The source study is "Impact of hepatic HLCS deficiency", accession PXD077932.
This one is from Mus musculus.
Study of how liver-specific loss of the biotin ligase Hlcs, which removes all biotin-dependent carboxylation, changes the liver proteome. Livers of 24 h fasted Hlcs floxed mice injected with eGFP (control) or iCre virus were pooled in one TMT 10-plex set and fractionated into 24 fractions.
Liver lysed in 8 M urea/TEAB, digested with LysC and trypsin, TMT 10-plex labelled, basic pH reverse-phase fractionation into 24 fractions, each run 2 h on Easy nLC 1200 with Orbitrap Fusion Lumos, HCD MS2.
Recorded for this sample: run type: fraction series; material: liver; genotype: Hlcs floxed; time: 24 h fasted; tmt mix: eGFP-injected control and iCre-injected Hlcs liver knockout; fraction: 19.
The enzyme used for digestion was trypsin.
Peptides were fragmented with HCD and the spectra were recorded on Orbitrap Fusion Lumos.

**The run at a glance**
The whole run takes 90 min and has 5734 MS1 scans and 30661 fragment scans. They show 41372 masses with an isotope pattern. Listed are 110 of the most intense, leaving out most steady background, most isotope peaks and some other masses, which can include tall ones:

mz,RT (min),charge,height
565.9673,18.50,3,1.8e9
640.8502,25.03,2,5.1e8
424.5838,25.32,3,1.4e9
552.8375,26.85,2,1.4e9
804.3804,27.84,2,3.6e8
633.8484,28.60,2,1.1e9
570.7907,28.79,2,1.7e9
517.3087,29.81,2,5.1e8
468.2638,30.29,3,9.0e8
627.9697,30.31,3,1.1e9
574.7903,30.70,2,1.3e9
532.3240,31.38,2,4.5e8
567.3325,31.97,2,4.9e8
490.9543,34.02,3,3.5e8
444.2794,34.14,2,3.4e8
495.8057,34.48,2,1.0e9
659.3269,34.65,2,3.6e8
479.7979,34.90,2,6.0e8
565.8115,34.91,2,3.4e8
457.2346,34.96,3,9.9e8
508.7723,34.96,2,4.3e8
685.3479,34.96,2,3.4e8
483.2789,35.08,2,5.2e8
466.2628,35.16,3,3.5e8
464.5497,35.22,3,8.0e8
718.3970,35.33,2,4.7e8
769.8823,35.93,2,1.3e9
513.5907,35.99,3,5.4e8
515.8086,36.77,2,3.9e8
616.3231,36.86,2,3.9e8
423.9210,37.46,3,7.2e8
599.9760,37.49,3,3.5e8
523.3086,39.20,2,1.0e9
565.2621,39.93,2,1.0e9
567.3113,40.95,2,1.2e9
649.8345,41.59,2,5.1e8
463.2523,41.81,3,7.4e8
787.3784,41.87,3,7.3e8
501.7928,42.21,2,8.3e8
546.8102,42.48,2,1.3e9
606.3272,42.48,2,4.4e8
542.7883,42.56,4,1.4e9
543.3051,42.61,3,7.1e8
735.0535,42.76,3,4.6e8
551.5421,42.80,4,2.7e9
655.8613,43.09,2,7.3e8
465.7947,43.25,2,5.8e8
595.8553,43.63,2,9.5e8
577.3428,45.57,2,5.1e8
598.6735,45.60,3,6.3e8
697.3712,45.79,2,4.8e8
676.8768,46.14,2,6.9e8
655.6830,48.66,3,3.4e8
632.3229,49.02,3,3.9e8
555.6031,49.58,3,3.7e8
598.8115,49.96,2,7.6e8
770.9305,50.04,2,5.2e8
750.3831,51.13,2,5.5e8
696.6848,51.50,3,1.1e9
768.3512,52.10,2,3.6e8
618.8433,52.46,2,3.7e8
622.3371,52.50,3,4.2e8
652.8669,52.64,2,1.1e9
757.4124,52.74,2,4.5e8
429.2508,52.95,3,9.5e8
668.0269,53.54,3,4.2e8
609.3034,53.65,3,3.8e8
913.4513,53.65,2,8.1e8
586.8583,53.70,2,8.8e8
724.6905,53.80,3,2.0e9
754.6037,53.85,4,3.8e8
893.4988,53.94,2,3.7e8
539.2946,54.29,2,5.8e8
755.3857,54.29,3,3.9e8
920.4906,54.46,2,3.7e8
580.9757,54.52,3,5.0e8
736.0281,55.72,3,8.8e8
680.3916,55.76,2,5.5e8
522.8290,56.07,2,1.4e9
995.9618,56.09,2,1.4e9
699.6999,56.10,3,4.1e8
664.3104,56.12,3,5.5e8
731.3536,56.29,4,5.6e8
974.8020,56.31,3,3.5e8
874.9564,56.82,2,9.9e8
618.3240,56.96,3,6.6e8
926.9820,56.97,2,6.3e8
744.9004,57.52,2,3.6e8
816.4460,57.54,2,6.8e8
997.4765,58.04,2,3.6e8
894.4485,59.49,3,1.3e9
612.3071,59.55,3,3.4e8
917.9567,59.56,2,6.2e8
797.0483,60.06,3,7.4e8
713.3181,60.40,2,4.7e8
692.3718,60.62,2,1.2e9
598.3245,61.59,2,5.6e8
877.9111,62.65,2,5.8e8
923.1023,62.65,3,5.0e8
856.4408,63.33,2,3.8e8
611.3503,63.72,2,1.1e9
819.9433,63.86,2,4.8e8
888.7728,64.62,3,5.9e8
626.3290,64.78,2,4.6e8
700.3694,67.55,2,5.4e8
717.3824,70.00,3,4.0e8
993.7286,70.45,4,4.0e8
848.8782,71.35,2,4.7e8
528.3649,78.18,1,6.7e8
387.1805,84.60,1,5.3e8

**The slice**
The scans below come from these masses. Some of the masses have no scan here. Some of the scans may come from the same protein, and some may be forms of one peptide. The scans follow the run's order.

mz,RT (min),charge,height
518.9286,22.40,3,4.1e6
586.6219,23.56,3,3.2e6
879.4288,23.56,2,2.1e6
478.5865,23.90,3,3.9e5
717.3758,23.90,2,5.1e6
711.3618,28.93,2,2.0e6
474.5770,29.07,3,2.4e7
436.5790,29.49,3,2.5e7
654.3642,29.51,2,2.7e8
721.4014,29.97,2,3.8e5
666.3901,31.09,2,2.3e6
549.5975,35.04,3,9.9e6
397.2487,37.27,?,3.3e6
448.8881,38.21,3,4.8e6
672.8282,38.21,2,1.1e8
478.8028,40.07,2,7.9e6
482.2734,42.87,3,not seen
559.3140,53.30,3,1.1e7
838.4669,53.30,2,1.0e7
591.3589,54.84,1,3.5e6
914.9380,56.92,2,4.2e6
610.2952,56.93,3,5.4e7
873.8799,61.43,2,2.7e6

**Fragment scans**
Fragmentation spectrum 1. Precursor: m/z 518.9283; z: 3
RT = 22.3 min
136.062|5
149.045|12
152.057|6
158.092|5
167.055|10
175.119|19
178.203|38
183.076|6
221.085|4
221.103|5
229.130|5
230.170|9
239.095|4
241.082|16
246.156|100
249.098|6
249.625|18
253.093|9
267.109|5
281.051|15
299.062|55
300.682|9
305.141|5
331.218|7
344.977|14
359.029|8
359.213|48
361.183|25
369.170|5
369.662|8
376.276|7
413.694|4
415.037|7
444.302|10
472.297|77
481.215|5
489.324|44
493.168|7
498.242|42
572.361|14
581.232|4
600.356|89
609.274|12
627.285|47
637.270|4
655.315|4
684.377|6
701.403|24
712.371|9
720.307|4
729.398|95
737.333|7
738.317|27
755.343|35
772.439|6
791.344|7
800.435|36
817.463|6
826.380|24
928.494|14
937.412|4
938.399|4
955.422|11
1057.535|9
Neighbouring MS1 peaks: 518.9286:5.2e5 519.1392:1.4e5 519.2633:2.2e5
Ranked matches:
* (tmt)-ELQEAQEHDAR (confidence 0.99)
From: Tyrosine-protein phosphatase non-receptor type 23 (Ptpn23, Q6PB44)
Fragment annotation: 158.092 [y1-NH3] | 175.119 [y1] | 229.130 [y2-NH3] | 230.170 [intact tag] | 246.156 [y2] | 249.098 [internal-EH-H2O] | 249.625 [y4++] | 253.093 [internal-HD] | 267.109 [internal-EH] | 305.141 [y5-H2O++] | 331.218 [a1] | 359.213 [b1] | 361.183 [y3] | 369.170 [y6-H2O++] | 369.662 [y6-NH3++] | 413.694 [y7++] | 444.302 [a2] | 472.297 [b2] | 481.215 [y4-NH3] | 498.242 [y4] | 572.361 [a3] | 600.356 [b3] | 609.274 [y5-H2O] | 627.285 [y5] | 655.315 [b9++] | 701.403 [a4] | 712.371 [b4-NH3] | 729.398 [b4] | 737.333 [y6-H2O] | 738.317 [y6-NH3] | 755.343 [y6] | 772.439 [a5] | 800.435 [b5] | 826.380 [y7] | 928.494 [b6] | 937.412 [y8-H2O] | 938.399 [y8-NH3] | 955.422 [y8] | 1057.535 [b7]

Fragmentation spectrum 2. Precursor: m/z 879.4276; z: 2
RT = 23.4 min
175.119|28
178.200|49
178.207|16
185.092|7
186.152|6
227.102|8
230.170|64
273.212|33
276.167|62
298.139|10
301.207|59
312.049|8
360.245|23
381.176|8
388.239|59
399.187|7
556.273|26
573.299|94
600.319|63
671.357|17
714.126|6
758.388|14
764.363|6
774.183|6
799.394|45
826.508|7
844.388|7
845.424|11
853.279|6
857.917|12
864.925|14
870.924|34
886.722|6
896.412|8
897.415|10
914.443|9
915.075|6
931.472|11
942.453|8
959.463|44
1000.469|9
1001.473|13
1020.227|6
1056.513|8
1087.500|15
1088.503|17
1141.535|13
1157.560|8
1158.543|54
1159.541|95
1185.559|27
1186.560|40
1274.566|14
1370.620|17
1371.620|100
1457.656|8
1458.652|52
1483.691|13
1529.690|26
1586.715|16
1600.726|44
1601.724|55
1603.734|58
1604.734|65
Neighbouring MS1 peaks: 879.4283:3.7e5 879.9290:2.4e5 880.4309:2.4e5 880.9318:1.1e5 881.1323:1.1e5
Ranked matches:
* (tmt)-ASPDASSNPEPAETR (confidence 0.99)
From: Bridging integrator 2 (Bin2, D3Z6Q9)
Fragment annotation: 175.119 [y1] | 185.092 [internal-SP] | 227.102 [internal-PE] | 230.170 [intact tag] | 273.212 [a1] | 276.167 [y2] | 298.139 [internal-EPA] | 301.207 [b1] | 360.245 [a2] | 388.239 [b2] | 399.187 [internal-PAET] | 556.273 [y5-NH3] | 573.299 [y5] | 600.319 [b4] | 671.357 [b5] | 758.388 [b6] | 799.394 [y7] | 845.424 [b7] | 870.924 [parent-NH3++] | 896.412 [y8-NH3] | 931.472 [a8] | 959.463 [b8] | 1000.469 [y9] | 1056.513 [b9] | 1087.500 [y10] | 1088.503 [y10 M+1] | 1157.560 [a10] | 1158.543 [y11] | 1185.559 [b10] | 1186.560 [b10 M+1] | 1370.620 [y13] | 1457.656 [y14]

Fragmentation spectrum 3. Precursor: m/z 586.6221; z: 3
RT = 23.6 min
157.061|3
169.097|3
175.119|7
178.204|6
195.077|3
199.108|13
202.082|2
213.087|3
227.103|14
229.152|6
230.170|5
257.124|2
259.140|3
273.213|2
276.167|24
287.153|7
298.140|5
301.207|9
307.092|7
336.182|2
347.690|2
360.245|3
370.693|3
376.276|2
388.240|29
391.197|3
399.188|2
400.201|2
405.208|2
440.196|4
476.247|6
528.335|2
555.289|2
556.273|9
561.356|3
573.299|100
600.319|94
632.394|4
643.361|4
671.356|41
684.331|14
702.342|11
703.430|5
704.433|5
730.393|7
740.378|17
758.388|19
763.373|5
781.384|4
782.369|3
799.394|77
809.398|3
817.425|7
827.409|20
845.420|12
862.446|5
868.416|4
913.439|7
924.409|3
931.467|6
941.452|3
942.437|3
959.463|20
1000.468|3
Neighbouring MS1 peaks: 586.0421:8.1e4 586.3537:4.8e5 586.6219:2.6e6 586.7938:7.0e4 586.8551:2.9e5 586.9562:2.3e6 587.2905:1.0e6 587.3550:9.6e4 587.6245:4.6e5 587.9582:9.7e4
Same neutral mass as scan 2, in a different charge state and at about the same time. The peaks in common include scan 2's b6, b7, b8, y1, y2, y5, y7 and y9.
Ranked matches:
* (tmt)-ASPDASSNPEPAETR (confidence 0.99)
From: Bridging integrator 2 (Bin2, D3Z6Q9)
Fragment annotation: 169.097 [internal-PA] | 175.119 [y1] | 199.108 [internal-PE-CO] | 202.082 [internal-SN] | 213.087 [internal-PD] | 227.103 [internal-PE] | 230.170 [intact tag] | 259.140 [y2-NH3] | 273.213 [a1] | 276.167 [y2] | 287.153 [y5++] | 298.140 [internal-EPA] | 301.207 [b1] | 360.245 [a2] | 388.240 [b2] | 391.197 [y7-H2O++] | 399.188 [internal-PAET] | 400.201 [y7++] | 405.208 [y3] | 476.247 [y4] | 555.289 [y5-H2O] | 556.273 [y5-NH3] | 573.299 [y5] | 600.319 [b4] | 643.361 [a5] | 671.356 [b5] | 684.331 [y6-H2O] | 702.342 [y6] | 730.393 [a6] | 740.378 [b6-H2O] | 758.388 [b6] | 781.384 [y7-H2O] | 782.369 [y7-NH3] | 799.394 [y7] | 817.425 [a7] | 827.409 [b7-H2O] | 845.420 [b7] | 913.439 [y8] | 931.467 [a8] | 941.452 [b8-H2O] | 942.437 [b8-NH3] | 959.463 [b8] | 1000.468 [y9]

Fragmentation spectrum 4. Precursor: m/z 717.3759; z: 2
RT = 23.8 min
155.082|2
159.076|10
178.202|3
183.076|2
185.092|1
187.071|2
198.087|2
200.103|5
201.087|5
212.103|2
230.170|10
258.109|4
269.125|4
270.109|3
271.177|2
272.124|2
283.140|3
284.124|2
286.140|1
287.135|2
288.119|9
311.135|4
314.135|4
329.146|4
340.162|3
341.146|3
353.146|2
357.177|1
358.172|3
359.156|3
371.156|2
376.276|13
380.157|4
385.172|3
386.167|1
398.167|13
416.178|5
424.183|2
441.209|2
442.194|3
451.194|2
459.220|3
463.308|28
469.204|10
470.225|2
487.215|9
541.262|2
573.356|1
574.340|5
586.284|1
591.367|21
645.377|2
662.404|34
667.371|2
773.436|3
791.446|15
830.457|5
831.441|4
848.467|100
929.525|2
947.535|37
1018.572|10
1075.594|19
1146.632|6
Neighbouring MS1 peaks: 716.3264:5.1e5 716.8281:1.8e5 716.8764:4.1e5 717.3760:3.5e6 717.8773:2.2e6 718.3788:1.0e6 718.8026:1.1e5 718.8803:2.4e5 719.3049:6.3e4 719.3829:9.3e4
Ranked matches:
* SAEAGAVGEAQSK(tmt) (confidence 0.99)
From: ATP-dependent RNA helicase DHX29 (Dhx29, Q6PGC1)
Fragment annotation: 159.076 [b2] | 183.076 [internal-AE-H2O] | 187.071 [internal-GE] | 200.103 [internal-AQ] | 201.087 [internal-AE] | 230.170 [intact tag] | 258.109 [internal-EAG] | 269.125 [internal-AQS-H2O] | 270.109 [b3-H2O] | 272.124 [internal-AEA] | 286.140 [internal-VGE] | 287.135 [internal-AQS] | 288.119 [b3] | 311.135 [internal-EAQ-H2O] | 329.146 [internal-EAQ] | 341.146 [b4-H2O] | 357.177 [internal-AVGE] | 359.156 [b4] | 376.276 [y1] | 386.167 [internal-GEAQ] | 398.167 [b5-H2O] | 416.178 [b5] | 459.220 [a6] | 463.308 [y2] | 469.204 [b6-H2O] | 487.215 [b6] | 573.356 [y3-H2O] | 574.340 [y3-NH3] | 586.284 [b7] | 591.367 [y3] | 645.377 [y4-NH3] | 662.404 [y4] | 773.436 [y5-H2O] | 791.446 [y5] | 830.457 [y6-H2O] | 831.441 [y6-NH3] | 848.467 [y6] | 929.525 [y7-H2O] | 947.535 [y7] | 1018.572 [y8] | 1075.594 [y9] | 1146.632 [y10]

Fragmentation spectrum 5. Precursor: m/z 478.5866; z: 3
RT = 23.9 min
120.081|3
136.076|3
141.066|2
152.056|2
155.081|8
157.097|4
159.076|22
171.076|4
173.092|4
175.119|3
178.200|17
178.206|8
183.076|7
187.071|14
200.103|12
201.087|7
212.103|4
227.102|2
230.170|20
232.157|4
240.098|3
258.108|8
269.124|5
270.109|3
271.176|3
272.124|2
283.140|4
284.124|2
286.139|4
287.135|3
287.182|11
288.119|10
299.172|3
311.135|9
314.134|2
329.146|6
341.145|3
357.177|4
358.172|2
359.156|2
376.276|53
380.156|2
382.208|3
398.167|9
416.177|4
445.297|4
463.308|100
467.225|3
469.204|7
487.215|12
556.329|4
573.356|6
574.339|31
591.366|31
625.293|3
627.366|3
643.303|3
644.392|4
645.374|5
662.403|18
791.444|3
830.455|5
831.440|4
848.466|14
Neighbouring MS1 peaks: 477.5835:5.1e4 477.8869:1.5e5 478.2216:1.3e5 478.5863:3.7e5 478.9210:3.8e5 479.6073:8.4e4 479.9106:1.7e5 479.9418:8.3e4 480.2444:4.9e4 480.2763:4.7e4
The same neutral mass as scan 4, at another charge and at about the same time. The peaks in common include that scan's b5, b6, y1, y2, y3, y4, y5 and y6.
Ranked matches:
* SAEAGAVGEAQSK(tmt) (confidence 0.99)
From: ATP-dependent RNA helicase DHX29 (Dhx29, Q6PGC1)
Fragment annotation: 141.066 [b2-H2O] | 157.097 [internal-VG] | 159.076 [b2] | 173.092 [internal-AE-CO] | 183.076 [internal-AE-H2O] | 187.071 [internal-GE] | 200.103 [internal-AQ] | 201.087 [internal-AE] | 230.170 [intact tag] | 232.157 [y2++] | 240.098 [internal-EAG-H2O] | 258.108 [internal-EAG] | 269.124 [internal-AQS-H2O] | 270.109 [b3-H2O] | 272.124 [internal-AEA] | 286.139 [internal-VGE] | 287.135 [internal-AQS] | 287.182 [y3-H2O++] | 288.119 [b3] | 299.172 [internal-AGAV] | 311.135 [internal-EAQ-H2O] | 329.146 [internal-EAQ] | 341.145 [b4-H2O] | 357.177 [internal-AVGE] | 359.156 [b4] | 376.276 [y1] | 398.167 [b5-H2O] | 416.177 [b5] | 445.297 [y2-H2O] | 463.308 [y2] | 469.204 [b6-H2O] | 487.215 [b6] | 573.356 [y3-H2O] | 574.339 [y3-NH3] | 591.366 [y3] | 625.293 [b8-H2O] | 643.303 [b8] | 644.392 [y4-H2O] | 645.374 [y4-NH3] | 662.403 [y4] | 791.444 [y5] | 830.455 [y6-H2O] | 831.440 [y6-NH3] | 848.466 [y6]

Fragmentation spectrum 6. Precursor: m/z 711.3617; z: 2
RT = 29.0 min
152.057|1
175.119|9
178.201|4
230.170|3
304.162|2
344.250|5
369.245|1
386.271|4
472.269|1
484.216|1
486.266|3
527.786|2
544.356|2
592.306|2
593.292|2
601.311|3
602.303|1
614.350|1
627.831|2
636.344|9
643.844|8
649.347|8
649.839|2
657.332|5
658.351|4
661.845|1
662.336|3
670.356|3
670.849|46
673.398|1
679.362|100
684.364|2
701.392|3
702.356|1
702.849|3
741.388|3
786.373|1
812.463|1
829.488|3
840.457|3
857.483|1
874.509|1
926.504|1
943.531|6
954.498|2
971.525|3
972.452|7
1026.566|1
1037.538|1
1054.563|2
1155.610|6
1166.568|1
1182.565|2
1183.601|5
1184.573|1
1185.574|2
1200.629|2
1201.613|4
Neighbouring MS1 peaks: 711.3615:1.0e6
Ranked matches:
* (tmt)-RWEGVNM(ox)ER (confidence 0.90)
From: Electron transfer flavoprotein-ubiquinone oxidoreductase, mitochondrial (Etfdh, Q921G7)
Fragment annotation: 175.119 [y1] | 230.170 [intact tag] | 304.162 [y2] | 386.271 [b1] | 486.266 [b6++] | 544.356 [a2] | 657.332 [y6-CH4SO] | 673.398 [a3] | 679.362 [parent-CH4SO++] | 684.364 [b3-NH3] | 701.392 [b3] | 702.356 [parent-H2O++] | 702.849 [parent-NH3++] | 741.388 [b4-NH3] | 786.373 [y7-CH4SO] | 829.488 [a5] | 840.457 [b5-NH3] | 857.483 [b5] | 943.531 [a6] | 954.498 [b6-NH3] | 971.525 [b6] | 972.452 [y8-CH4SO] | 1054.563 [b7-CH4SO] | 1183.601 [b8-CH4SO]

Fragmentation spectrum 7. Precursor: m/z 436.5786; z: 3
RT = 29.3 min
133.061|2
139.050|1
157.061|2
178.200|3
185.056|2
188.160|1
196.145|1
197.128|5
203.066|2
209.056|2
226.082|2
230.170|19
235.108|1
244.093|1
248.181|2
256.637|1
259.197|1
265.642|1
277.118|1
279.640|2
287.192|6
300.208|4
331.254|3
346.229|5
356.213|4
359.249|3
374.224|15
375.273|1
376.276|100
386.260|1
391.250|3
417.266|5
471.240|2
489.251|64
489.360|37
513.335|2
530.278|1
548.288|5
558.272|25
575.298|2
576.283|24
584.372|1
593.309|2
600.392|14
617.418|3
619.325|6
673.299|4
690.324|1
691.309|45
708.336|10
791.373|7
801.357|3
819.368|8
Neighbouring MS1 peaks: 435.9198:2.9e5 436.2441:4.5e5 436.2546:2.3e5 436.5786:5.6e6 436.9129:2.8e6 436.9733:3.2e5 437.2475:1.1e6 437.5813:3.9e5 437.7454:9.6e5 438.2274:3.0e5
Ranked matches:
* (tmt)-GSDSDQLK(tmt) (confidence 0.99)
From: Electron transfer flavoprotein-ubiquinone oxidoreductase, mitochondrial (Etfdh, Q921G7)
Fragment annotation: 185.056 [internal-SD-H2O] | 203.066 [internal-SD] | 230.170 [intact tag] | 244.093 [internal-DQ] | 259.197 [a1] | 287.192 [b1] | 346.229 [a2] | 356.213 [b2-H2O] | 359.249 [y1-NH3] | 374.224 [b2] | 376.276 [y1] | 471.240 [b3-H2O] | 489.251 [b3] | 489.360 [y2] | 548.288 [a4] | 558.272 [b4-H2O] | 576.283 [b4] | 600.392 [y3-NH3] | 617.418 [y3] | 673.299 [b5-H2O] | 691.309 [b5] | 791.373 [a6] | 801.357 [b6-H2O] | 819.368 [b6]

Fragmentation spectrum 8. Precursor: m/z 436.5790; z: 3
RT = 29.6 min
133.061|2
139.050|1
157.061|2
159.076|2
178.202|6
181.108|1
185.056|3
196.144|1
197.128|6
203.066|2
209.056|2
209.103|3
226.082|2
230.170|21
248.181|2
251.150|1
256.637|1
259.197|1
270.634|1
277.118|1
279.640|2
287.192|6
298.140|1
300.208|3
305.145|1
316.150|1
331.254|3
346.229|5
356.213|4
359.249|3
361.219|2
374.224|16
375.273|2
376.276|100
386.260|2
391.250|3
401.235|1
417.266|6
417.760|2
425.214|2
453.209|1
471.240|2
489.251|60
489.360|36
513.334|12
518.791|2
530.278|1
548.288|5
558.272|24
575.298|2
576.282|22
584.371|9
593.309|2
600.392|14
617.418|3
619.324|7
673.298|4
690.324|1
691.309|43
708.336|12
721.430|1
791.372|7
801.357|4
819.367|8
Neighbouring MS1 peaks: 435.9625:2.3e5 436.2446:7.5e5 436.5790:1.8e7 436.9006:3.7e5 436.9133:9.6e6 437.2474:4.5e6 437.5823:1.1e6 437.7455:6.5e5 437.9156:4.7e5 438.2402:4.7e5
The same precursor as scan 7 and at about the same time. Shared peaks include that scan's b2, b3, b4, b5, b6, y1, y2 and y3.
Ranked matches:
* (tmt)-GSDSDQLK(tmt) (confidence 0.99)
From: Electron transfer flavoprotein-ubiquinone oxidoreductase, mitochondrial (Etfdh, Q921G7)
Fragment annotation: 185.056 [internal-SD-H2O] | 203.066 [internal-SD] | 230.170 [intact tag] | 259.197 [a1] | 287.192 [b1] | 346.229 [a2] | 356.213 [b2-H2O] | 359.249 [y1-NH3] | 374.224 [b2] | 376.276 [y1] | 401.235 [y5-H2O++] | 471.240 [b3-H2O] | 489.251 [b3] | 489.360 [y2] | 548.288 [a4] | 558.272 [b4-H2O] | 576.282 [b4] | 600.392 [y3-NH3] | 617.418 [y3] | 673.298 [b5-H2O] | 691.309 [b5] | 791.372 [a6] | 801.357 [b6-H2O] | 819.367 [b6]

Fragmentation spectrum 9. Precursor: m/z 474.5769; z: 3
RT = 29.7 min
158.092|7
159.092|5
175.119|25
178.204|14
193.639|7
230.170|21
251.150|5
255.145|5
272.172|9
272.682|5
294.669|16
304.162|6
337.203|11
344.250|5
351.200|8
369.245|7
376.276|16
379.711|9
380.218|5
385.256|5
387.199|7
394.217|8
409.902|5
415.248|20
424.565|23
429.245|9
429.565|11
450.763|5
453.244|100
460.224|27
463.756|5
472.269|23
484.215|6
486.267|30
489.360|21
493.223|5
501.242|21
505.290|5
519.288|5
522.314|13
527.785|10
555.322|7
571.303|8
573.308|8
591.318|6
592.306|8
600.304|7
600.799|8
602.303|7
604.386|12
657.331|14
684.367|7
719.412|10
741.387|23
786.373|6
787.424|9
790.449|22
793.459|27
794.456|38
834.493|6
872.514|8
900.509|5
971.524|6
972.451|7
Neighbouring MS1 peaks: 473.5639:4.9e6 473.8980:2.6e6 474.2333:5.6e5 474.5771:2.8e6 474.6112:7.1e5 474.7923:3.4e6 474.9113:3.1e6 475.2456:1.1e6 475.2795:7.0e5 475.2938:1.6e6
The same neutral mass as scan 6, in a different charge state. Recurring here: scan 6's b6, b6++, y1 and y2.
Ranked matches:
* (tmt)-RWEGVNM(ox)ER (confidence 0.99)
From: Electron transfer flavoprotein-ubiquinone oxidoreductase, mitochondrial (Etfdh, Q921G7)
Fragment annotation: 158.092 [y1-NH3] | 159.092 [W immonium] | 175.119 [y1] | 193.639 [b1++] | 230.170 [intact tag] | 304.162 [y2] | 351.200 [b3++] | 379.711 [b4++] | 387.199 [y3-CH4SO] | 429.245 [b5++] | 453.244 [parent-CH4SO+++] | 486.267 [b6++] | 501.242 [y4-CH4SO] | 555.322 [b2-NH3] | 657.331 [y6-CH4SO] | 684.367 [b3-NH3] | 741.387 [b4-NH3] | 786.373 [y7-CH4SO] | 971.524 [b6] | 972.451 [y8-CH4SO]

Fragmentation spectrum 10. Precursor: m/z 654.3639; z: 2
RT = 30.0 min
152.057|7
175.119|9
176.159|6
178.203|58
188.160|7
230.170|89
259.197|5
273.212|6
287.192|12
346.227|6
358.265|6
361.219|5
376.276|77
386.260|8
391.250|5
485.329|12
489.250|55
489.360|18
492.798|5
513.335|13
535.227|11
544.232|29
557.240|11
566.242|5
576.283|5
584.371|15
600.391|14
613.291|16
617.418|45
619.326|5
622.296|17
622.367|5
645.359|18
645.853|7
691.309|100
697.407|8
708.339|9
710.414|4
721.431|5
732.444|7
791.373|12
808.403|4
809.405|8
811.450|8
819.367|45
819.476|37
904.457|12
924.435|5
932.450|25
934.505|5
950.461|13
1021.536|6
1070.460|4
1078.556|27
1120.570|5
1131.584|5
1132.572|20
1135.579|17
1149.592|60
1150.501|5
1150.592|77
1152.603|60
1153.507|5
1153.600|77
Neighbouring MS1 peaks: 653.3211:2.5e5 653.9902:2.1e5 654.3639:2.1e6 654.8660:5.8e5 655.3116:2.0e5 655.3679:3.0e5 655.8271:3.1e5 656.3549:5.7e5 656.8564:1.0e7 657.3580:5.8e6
The same neutral mass as scan 7, in a different charge state. Shared peaks include that scan's b1, b3, b4, b5, b6, y1, y2 and y3.
Ranked matches:
* (tmt)-GSDSDQLK(tmt) (confidence 0.99)
From: Electron transfer flavoprotein-ubiquinone oxidoreductase, mitochondrial (Etfdh, Q921G7)
Fragment annotation: 230.170 [intact tag] | 259.197 [a1] | 287.192 [b1] | 346.227 [a2] | 358.265 [y1-H2O] | 376.276 [y1] | 489.250 [b3] | 489.360 [y2] | 576.283 [b4] | 600.391 [y3-NH3] | 617.418 [y3] | 645.359 [parent-H2O++] | 645.853 [parent-NH3++] | 691.309 [b5] | 732.444 [y4] | 791.373 [a6] | 819.367 [b6] | 819.476 [y5] | 904.457 [a7] | 932.450 [b7] | 934.505 [y6] | 1021.536 [y7]

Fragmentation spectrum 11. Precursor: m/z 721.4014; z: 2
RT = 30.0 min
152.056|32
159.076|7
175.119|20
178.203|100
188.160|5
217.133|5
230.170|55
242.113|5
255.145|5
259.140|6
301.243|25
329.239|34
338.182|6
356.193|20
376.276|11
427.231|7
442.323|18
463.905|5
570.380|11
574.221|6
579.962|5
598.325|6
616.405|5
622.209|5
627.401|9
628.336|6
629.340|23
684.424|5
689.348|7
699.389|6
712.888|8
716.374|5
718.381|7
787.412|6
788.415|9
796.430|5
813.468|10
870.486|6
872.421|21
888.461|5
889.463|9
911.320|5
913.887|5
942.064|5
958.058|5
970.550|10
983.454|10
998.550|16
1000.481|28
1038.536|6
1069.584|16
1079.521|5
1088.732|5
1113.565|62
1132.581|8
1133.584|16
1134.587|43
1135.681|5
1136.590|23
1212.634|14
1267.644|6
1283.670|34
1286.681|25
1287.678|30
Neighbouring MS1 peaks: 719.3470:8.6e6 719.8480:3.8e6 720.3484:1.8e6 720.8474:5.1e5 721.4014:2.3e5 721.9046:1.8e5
Ranked matches:
* (tmt)-VIQGGEGQAPTR (confidence 0.99)
From: Acetyl-CoA acetyltransferase, mitochondrial (Acat1, Q8QZT1)
Fragment annotation: 175.119 [y1] | 230.170 [intact tag] | 259.140 [y2-NH3] | 301.243 [a1] | 329.239 [b1] | 356.193 [y3-NH3] | 427.231 [y4-NH3] | 442.323 [b2] | 570.380 [b3] | 627.401 [b4] | 629.340 [y6] | 684.424 [b5] | 712.888 [parent-NH3++] | 813.468 [b6] | 870.486 [b7] | 872.421 [y9] | 970.550 [a8] | 983.454 [y10-NH3] | 998.550 [b8] | 1000.481 [y10] | 1069.584 [b9] | 1113.565 [y11]

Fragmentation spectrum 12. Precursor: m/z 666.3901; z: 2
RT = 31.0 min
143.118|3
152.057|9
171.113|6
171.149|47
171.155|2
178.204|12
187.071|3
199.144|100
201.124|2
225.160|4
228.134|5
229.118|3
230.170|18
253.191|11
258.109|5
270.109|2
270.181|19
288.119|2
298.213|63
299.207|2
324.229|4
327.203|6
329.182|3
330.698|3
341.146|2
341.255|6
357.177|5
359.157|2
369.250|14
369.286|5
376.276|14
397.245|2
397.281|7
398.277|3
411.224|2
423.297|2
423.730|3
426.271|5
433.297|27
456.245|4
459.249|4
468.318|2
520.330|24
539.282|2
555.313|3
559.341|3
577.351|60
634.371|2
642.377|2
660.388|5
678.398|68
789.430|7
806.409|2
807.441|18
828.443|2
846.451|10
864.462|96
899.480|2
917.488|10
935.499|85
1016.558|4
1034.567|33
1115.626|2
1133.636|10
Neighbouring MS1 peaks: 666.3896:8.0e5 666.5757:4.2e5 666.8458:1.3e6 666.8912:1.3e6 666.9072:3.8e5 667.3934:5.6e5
Ranked matches:
* VVVVAGETGSGK(tmt) (confidence 0.99)
From: ATP-dependent RNA helicase DHX29 (Dhx29, Q6PGC1)
Fragment annotation: 143.118 [internal-VA-CO] | 171.113 [internal-VA] | 171.149 [a2] | 187.071 [internal-GE] | 199.144 [b2] | 228.134 [internal-VAG] | 230.170 [intact tag] | 258.109 [internal-AGE] | 270.109 [internal-GET-H2O] | 270.181 [internal-VVA] | 288.119 [internal-GET] | 298.213 [b3] | 327.203 [internal-VVAG] | 357.177 [internal-VAGE] | 359.157 [internal-AGET] | 369.250 [internal-VVVA] | 369.286 [a4] | 376.276 [y1] | 397.281 [b4] | 423.730 [y7-H2O++] | 433.297 [y2] | 459.249 [y8-H2O++] | 468.318 [b5] | 520.330 [y3] | 559.341 [y4-H2O] | 577.351 [y4] | 660.388 [y5-H2O] | 678.398 [y5] | 789.430 [y6-H2O] | 807.441 [y6] | 846.451 [y7-H2O] | 864.462 [y7] | 899.480 [b10] | 917.488 [y8-H2O] | 935.499 [y8] | 1016.558 [y9-H2O] | 1034.567 [y9] | 1115.626 [y10-H2O] | 1133.636 [y10]

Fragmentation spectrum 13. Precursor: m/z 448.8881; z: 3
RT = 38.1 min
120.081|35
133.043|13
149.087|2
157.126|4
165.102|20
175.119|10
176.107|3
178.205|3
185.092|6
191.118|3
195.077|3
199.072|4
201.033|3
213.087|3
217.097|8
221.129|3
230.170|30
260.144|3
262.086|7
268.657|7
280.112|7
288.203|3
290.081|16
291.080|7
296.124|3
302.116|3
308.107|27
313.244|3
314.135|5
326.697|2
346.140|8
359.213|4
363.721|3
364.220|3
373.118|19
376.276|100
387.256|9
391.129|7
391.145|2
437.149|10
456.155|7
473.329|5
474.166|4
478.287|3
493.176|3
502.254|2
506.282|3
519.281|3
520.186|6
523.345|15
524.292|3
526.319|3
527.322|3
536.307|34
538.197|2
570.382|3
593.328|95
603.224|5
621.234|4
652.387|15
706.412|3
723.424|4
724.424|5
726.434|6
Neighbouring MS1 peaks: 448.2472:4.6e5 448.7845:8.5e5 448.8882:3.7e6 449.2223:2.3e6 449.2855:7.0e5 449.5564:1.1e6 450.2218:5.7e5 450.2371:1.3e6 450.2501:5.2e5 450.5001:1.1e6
Ranked matches:
* FC(cam)ETTIGC(cam)K(tmt) (confidence 0.99)
From: Glycerol-3-phosphate dehydrogenase [NAD(+)], cytoplasmic (Gpd1, P13707)
Fragment annotation: 120.081 [F immonium] | 133.043 [C(cam) immonium] | 230.170 [intact tag] | 260.144 [y2-NH3++] | 262.086 [internal-C(cam)E-CO] | 268.657 [y2++] | 280.112 [a2] | 290.081 [internal-C(cam)E] | 308.107 [b2] | 373.118 [internal-C(cam)ET-H2O] | 376.276 [y1] | 391.129 [internal-C(cam)ET] | 437.149 [b3] | 519.281 [y7++] | 520.186 [b4-H2O] | 536.307 [y2] | 538.197 [b4] | 593.328 [y3] | 621.234 [b5-H2O] | 706.412 [y4]

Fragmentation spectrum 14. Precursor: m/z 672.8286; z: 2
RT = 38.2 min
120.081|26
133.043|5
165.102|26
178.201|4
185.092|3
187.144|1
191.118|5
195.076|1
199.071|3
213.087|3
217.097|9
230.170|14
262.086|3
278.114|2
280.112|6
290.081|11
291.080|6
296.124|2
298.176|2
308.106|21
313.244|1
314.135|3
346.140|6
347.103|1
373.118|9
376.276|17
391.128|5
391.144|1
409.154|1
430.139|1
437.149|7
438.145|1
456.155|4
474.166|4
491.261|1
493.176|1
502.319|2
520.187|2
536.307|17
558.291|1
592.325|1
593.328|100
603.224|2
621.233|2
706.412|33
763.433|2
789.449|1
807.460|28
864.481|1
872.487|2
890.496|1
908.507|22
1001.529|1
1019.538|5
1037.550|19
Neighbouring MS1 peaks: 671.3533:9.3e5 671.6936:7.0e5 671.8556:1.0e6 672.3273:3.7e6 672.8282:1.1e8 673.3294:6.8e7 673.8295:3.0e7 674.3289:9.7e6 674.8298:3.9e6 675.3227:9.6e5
Same neutral mass as scan 13, in a different charge state and at about the same time. Recurring here: that scan's b2, b3, y1, y2, y3 and y4.
Ranked matches:
* FC(cam)ETTIGC(cam)K(tmt) (confidence 0.99)
From: Glycerol-3-phosphate dehydrogenase [NAD(+)], cytoplasmic (Gpd1, P13707)
Fragment annotation: 120.081 [F immonium] | 133.043 [C(cam) immonium] | 230.170 [intact tag] | 262.086 [internal-C(cam)E-CO] | 280.112 [a2] | 290.081 [internal-C(cam)E] | 308.106 [b2] | 373.118 [internal-C(cam)ET-H2O] | 376.276 [y1] | 391.128 [internal-C(cam)ET] | 409.154 [a3] | 437.149 [b3] | 520.187 [b4-H2O] | 536.307 [y2] | 593.328 [y3] | 621.233 [b5-H2O] | 706.412 [y4] | 789.449 [y5-H2O] | 807.460 [y5] | 890.496 [y6-H2O] | 908.507 [y6] | 1019.538 [y7-H2O] | 1037.550 [y7]

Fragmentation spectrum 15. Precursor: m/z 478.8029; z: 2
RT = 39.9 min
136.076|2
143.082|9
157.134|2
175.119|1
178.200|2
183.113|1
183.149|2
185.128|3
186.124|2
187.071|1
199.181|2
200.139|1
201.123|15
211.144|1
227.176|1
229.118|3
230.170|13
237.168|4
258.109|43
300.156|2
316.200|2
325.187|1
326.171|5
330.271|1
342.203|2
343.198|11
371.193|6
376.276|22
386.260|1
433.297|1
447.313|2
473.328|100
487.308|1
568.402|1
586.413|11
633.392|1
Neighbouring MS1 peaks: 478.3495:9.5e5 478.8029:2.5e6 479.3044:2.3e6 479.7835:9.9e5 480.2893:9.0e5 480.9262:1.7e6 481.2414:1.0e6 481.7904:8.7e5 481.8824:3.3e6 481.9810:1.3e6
Ranked matches:
* AADILPK(tmt) (confidence 0.95)
From: Heat shock protein 75 kDa, mitochondrial (Trap1, Q9CQN1)
Fragment annotation: 143.082 [b2] | 183.149 [internal-LP-CO] | 187.071 [internal-AD] | 199.181 [internal-IL-CO] | 201.123 [internal-DI-CO] | 211.144 [internal-LP] | 227.176 [internal-IL] | 229.118 [internal-DI] | 230.170 [intact tag] | 258.109 [b3] | 300.156 [internal-ADI] | 342.203 [internal-DIL] | 343.198 [a4] | 371.193 [b4] | 376.276 [y1] | 473.328 [y2] | 568.402 [y3-H2O] | 586.413 [y3]

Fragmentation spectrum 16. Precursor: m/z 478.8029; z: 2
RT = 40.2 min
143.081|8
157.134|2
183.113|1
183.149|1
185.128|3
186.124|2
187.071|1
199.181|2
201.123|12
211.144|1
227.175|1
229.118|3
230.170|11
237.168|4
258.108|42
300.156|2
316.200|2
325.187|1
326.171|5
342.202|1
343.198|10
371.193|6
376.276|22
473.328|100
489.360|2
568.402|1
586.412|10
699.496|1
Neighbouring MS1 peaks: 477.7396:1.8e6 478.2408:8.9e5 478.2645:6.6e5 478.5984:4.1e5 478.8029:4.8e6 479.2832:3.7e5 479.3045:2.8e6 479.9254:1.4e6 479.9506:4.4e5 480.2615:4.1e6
The same precursor as scan 15 and at about the same time. Recurring here: that scan's b2, b3, b4, y1, y2 and y3.
Ranked matches:
* AADILPK(tmt) (confidence 0.98)
From: Heat shock protein 75 kDa, mitochondrial (Trap1, Q9CQN1)
Fragment annotation: 143.081 [b2] | 183.149 [internal-LP-CO] | 187.071 [internal-AD] | 199.181 [internal-IL-CO] | 201.123 [internal-DI-CO] | 211.144 [internal-LP] | 227.175 [internal-IL] | 229.118 [internal-DI] | 230.170 [intact tag] | 258.108 [b3] | 300.156 [internal-ADI] | 342.202 [internal-DIL] | 343.198 [a4] | 371.193 [b4] | 376.276 [y1] | 473.328 [y2] | 568.402 [y3-H2O] | 586.412 [y3] | 699.496 [y4]

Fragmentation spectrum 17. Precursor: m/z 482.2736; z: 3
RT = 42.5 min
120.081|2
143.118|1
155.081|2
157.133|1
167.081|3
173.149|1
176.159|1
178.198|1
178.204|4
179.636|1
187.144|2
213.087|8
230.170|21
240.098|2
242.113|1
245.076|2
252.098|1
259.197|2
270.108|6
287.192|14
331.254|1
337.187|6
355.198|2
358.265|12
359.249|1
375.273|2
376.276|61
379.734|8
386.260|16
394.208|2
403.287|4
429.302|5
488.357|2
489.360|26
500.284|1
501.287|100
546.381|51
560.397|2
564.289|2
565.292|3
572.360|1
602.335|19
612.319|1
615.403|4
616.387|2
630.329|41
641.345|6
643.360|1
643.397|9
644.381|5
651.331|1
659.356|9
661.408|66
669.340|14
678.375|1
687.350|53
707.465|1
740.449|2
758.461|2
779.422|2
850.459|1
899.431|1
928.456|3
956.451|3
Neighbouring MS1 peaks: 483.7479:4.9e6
Ranked matches:
* (tmt)-GVDEGPN(deam)GLK(tmt) (confidence 0.99)
From: Glycerol-3-phosphate dehydrogenase [NAD(+)], cytoplasmic (Gpd1, P13707)
Fragment annotation: 155.081 [internal-GP] | 213.087 [internal-PN(deam)] | 230.170 [intact tag] | 245.076 [internal-DE] | 259.197 [a1] | 270.108 [internal-GPN(deam)] | 287.192 [b1] | 358.265 [a2] | 359.249 [y1-NH3] | 376.276 [y1] | 379.734 [y5++] | 386.260 [b2] | 489.360 [y2] | 501.287 [b3] | 546.381 [y3] | 602.335 [a4] | 612.319 [b4-H2O] | 630.329 [b4] | 643.397 [y4-H2O] | 644.381 [y4-NH3] | 659.356 [a5] | 661.408 [y4] | 669.340 [b5-H2O] | 687.350 [b5] | 758.461 [y5] | 899.431 [b7] | 928.456 [a8] | 956.451 [b8]

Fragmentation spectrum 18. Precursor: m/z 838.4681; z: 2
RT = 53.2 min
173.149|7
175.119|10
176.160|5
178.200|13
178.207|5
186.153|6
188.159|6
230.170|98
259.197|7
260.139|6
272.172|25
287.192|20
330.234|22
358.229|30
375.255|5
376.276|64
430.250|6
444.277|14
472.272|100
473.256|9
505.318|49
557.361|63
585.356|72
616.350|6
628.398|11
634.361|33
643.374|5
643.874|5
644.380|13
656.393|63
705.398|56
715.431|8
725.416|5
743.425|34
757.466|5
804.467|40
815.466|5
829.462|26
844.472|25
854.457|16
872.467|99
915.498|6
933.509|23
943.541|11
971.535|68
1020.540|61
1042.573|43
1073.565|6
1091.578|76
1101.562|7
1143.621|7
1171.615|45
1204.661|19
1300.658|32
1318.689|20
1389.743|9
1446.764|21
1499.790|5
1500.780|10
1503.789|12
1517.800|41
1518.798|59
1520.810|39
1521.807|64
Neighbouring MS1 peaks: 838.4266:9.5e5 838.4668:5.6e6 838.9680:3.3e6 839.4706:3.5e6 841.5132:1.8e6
Ranked matches:
* (tmt)-GANIASEVAEEK(tmt) (confidence 0.99)
From: Glycerol-3-phosphate dehydrogenase [NAD(+)], cytoplasmic (Gpd1, P13707)
Fragment annotation: 230.170 [intact tag] | 259.197 [a1] | 287.192 [b1] | 330.234 [a2] | 358.229 [b2] | 376.276 [y1] | 444.277 [a3] | 472.272 [b3] | 505.318 [y2] | 557.361 [a4] | 585.356 [b4] | 616.350 [y3-H2O] | 628.398 [a5] | 634.361 [y3] | 656.393 [b5] | 705.398 [y4] | 715.431 [a6] | 725.416 [b6-H2O] | 743.425 [b6] | 804.467 [y5] | 829.462 [parent-H2O++] | 844.472 [a7] | 854.457 [b7-H2O] | 872.467 [b7] | 915.498 [y6-H2O] | 933.509 [y6] | 943.541 [a8] | 971.535 [b8] | 1020.540 [y7] | 1042.573 [b9] | 1073.565 [y8-H2O] | 1091.578 [y8] | 1143.621 [a10] | 1171.615 [b10] | 1204.661 [y9] | 1300.658 [b11] | 1389.743 [y11]

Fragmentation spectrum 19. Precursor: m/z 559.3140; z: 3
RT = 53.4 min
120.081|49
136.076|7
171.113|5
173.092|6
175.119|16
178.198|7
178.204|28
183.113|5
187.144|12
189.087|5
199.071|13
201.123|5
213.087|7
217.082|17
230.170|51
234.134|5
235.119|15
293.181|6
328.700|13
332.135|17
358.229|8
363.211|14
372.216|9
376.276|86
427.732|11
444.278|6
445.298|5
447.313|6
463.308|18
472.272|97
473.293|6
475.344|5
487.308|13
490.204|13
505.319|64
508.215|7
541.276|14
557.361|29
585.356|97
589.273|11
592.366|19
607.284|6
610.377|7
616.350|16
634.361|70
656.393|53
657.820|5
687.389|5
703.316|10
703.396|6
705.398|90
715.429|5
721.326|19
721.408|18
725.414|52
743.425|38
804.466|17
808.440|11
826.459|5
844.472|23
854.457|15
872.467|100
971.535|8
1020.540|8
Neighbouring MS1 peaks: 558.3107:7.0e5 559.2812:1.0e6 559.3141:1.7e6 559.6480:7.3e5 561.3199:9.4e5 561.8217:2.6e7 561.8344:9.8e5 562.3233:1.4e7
Same neutral mass as scan 18, at another charge and at about the same time. Recurring here: scan 18's b7, b8, y1, y2, y3, y4, y5 and y7.
Ranked matches:
* (tmt)-GANIASEVAEEK(tmt) (confidence 0.99)
From: Glycerol-3-phosphate dehydrogenase [NAD(+)], cytoplasmic (Gpd1, P13707)
Fragment annotation: 171.113 [internal-VA] | 189.087 [internal-SE-CO] | 199.071 [internal-SE-H2O] | 217.082 [internal-SE] | 230.170 [intact tag] | 358.229 [b2] | 376.276 [y1] | 444.278 [a3] | 472.272 [b3] | 487.308 [y2-H2O] | 505.319 [y2] | 557.361 [a4] | 585.356 [b4] | 616.350 [y3-H2O] | 634.361 [y3] | 656.393 [b5] | 687.389 [y4-H2O] | 705.398 [y4] | 715.429 [a6] | 725.414 [b6-H2O] | 743.425 [b6] | 804.466 [y5] | 844.472 [a7] | 854.457 [b7-H2O] | 872.467 [b7] | 971.535 [b8] | 1020.540 [y7]

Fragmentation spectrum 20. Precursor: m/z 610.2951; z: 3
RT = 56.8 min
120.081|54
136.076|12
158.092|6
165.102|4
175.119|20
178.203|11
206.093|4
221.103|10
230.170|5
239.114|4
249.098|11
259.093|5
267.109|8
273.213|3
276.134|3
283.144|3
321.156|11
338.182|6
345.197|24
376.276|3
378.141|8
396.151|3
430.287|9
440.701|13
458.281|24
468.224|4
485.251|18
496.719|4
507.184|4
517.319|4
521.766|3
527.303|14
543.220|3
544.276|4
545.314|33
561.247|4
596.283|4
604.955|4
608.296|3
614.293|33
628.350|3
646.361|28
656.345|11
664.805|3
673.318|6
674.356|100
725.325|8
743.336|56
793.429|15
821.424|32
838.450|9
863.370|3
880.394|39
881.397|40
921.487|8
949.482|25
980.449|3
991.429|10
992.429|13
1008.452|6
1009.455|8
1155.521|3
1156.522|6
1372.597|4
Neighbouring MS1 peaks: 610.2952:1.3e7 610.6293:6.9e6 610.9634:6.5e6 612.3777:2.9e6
Ranked matches:
* (tmt)-DISEFQHEEFYR (confidence 0.99)
From: Heat shock protein 75 kDa, mitochondrial (Trap1, Q9CQN1)
Fragment annotation: 120.081 [F immonium] | 136.076 [Y immonium] | 158.092 [y1-NH3] | 175.119 [y1] | 230.170 [intact tag] | 239.114 [internal-HE-CO] | 249.098 [internal-HE-H2O] | 259.093 [internal-EE] | 267.109 [internal-HE] | 276.134 [internal-FQ] | 321.156 [y2-NH3] | 338.182 [y2] | 345.197 [b1] | 378.141 [internal-HEE-H2O] | 396.151 [internal-HEE] | 430.287 [a2] | 440.701 [y6++] | 458.281 [b2] | 468.224 [y3-NH3] | 485.251 [y3] | 517.319 [a3] | 527.303 [b3-H2O] | 543.220 [internal-HEEF] | 545.314 [b3] | 596.283 [y4-H2O] | 608.296 [b8++] | 614.293 [y4] | 646.361 [a4] | 656.345 [b4-H2O] | 674.356 [b4] | 725.325 [y5-H2O] | 743.336 [y5] | 793.429 [a5] | 821.424 [b5] | 863.370 [y6-NH3] | 880.394 [y6] | 881.397 [y6 M+1] | 921.487 [a6] | 949.482 [b6] | 991.429 [y7-NH3] | 1008.452 [y7] | 1155.521 [y8]

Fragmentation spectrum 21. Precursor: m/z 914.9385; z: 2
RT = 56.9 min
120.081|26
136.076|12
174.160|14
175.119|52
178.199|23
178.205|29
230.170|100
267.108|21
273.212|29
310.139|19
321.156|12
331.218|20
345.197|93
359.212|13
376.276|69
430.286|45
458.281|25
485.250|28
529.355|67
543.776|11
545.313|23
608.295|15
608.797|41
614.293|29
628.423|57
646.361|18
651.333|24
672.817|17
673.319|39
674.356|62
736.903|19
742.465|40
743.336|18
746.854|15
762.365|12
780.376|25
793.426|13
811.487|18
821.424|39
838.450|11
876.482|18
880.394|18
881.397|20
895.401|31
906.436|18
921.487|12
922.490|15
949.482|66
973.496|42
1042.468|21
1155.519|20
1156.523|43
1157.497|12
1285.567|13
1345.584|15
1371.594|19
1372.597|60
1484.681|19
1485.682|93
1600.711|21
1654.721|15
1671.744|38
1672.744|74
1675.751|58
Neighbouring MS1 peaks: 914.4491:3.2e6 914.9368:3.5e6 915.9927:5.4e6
Same neutral mass as scan 20, at another charge and at about the same time. The peaks in common include scan 20's b6, b8++, y1, y3, y4, y5, y6 and y8.
Ranked matches:
* (tmt)-DISEFQHEEFYR (confidence 0.99)
From: Heat shock protein 75 kDa, mitochondrial (Trap1, Q9CQN1)
Fragment annotation: 120.081 [F immonium] | 136.076 [Y immonium] | 175.119 [y1] | 230.170 [intact tag] | 321.156 [y2-NH3] | 345.197 [b1] | 430.286 [a2] | 458.281 [b2] | 485.250 [y3] | 543.776 [b7++] | 545.313 [b3] | 608.295 [b8++] | 614.293 [y4] | 646.361 [a4] | 672.817 [b9++] | 674.356 [b4] | 743.336 [y5] | 793.426 [a5] | 821.424 [b5] | 880.394 [y6] | 881.397 [y6 M+1] | 921.487 [a6] | 949.482 [b6] | 1155.519 [y8] | 1371.594 [y10] | 1484.681 [y11]

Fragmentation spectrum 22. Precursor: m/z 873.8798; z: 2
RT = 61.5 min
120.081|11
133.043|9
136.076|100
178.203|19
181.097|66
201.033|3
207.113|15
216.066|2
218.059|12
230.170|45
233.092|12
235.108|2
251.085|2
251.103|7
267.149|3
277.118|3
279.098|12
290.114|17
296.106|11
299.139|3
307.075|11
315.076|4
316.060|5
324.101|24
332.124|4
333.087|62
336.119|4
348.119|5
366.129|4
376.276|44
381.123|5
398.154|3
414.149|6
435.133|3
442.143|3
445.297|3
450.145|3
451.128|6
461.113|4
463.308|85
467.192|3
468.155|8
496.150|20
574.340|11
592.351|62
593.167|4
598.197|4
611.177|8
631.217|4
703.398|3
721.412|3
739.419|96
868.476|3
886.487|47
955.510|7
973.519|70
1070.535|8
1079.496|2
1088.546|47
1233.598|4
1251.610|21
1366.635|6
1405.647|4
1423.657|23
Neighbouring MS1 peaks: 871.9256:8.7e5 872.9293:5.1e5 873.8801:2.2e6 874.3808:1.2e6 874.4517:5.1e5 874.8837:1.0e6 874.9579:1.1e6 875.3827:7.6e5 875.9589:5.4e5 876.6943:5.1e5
Ranked matches:
* YC(cam)GDYDSFFESK(tmt) (confidence 0.99)
From: SH3 domain-binding glutamic acid-rich-like protein 2 (Sh3bgrl2, Q8BG73)
Fragment annotation: 120.081 [F immonium] | 133.043 [C(cam) immonium] | 136.076 [Y immonium] | 207.113 [internal-SF-CO] | 218.059 [internal-C(cam)G] | 230.170 [intact tag] | 235.108 [internal-SF] | 251.103 [internal-DY-CO] | 277.118 [internal-FE] | 279.098 [internal-DY] | 296.106 [a2] | 324.101 [b2] | 333.087 [internal-C(cam)GD] | 336.119 [internal-GDY] | 348.119 [internal-YDS-H2O] | 366.129 [internal-YDS] | 376.276 [y1] | 381.123 [b3] | 445.297 [y2-H2O] | 463.308 [y2] | 468.155 [a4] | 496.150 [b4] | 574.340 [y3-H2O] | 592.351 [y3] | 721.412 [y4-H2O] | 739.419 [y4] | 868.476 [y5-H2O] | 886.487 [y5] | 955.510 [y6-H2O] | 973.519 [y6] | 1070.535 [y7-H2O] | 1088.546 [y7] | 1233.598 [y8-H2O] | 1251.610 [y8] | 1366.635 [y9] | 1405.647 [y10-H2O] | 1423.657 [y10]

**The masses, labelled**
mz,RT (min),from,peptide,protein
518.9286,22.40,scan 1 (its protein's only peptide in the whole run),(tmt)-ELQEAQEHDAR,Ptpn23 (rests on one peptide)
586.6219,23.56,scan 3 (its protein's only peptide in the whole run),(tmt)-ASPDASSNPEPAETR,Bin2 (rests on one peptide)
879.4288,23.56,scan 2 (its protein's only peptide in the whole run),(tmt)-ASPDASSNPEPAETR,Bin2 (rests on one peptide)
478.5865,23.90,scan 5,SAEAGAVGEAQSK(tmt),Dhx29
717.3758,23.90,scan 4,SAEAGAVGEAQSK(tmt),Dhx29
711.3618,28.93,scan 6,(tmt)-RWEGVNM(ox)ER,Etfdh
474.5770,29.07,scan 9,(tmt)-RWEGVNM(ox)ER,Etfdh
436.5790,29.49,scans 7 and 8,(tmt)-GSDSDQLK(tmt),Etfdh
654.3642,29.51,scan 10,(tmt)-GSDSDQLK(tmt),Etfdh
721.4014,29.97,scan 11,(tmt)-VIQGGEGQAPTR,Acat1
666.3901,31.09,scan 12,VVVVAGETGSGK(tmt),Dhx29
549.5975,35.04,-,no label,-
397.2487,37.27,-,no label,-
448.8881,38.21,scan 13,FC(cam)ETTIGC(cam)K(tmt),Gpd1
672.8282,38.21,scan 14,FC(cam)ETTIGC(cam)K(tmt),Gpd1
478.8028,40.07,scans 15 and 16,AADILPK(tmt),Trap1
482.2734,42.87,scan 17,(tmt)-GVDEGPN(deam)GLK(tmt),Gpd1
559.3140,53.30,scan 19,(tmt)-GANIASEVAEEK(tmt),Gpd1
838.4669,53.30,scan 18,(tmt)-GANIASEVAEEK(tmt),Gpd1
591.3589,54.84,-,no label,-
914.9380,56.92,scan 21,(tmt)-DISEFQHEEFYR,Trap1
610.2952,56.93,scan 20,(tmt)-DISEFQHEEFYR,Trap1
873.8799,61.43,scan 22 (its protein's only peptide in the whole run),YC(cam)GDYDSFFESK(tmt),Sh3bgrl2 (rests on one peptide)

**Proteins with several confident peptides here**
- Scans 4, 5 and 12: 2 peptides of ATP-dependent RNA helicase DHX29 (Dhx29, Q6PGC1). These scans cover residues 27-39 and 589-600 of its 1365 residues.
- Scans 6, 7, 8, 9 and 10: 2 peptides of Electron transfer flavoprotein-ubiquinone oxidoreductase, mitochondrial (Etfdh, Q921G7). These scans cover residues 55-63 and 489-496 of its 616 residues.
- Scans 13, 14, 17, 18 and 19: 3 peptides of Glycerol-3-phosphate dehydrogenase [NAD(+)], cytoplasmic (Gpd1, P13707). These scans cover residues 121-130 and 149-169 of its 349 residues.
- Scans 15, 16, 20 and 21: 2 peptides of Heat shock protein 75 kDa, mitochondrial (Trap1, Q9CQN1). These scans cover residues 307-318 and 378-384 of its 706 residues.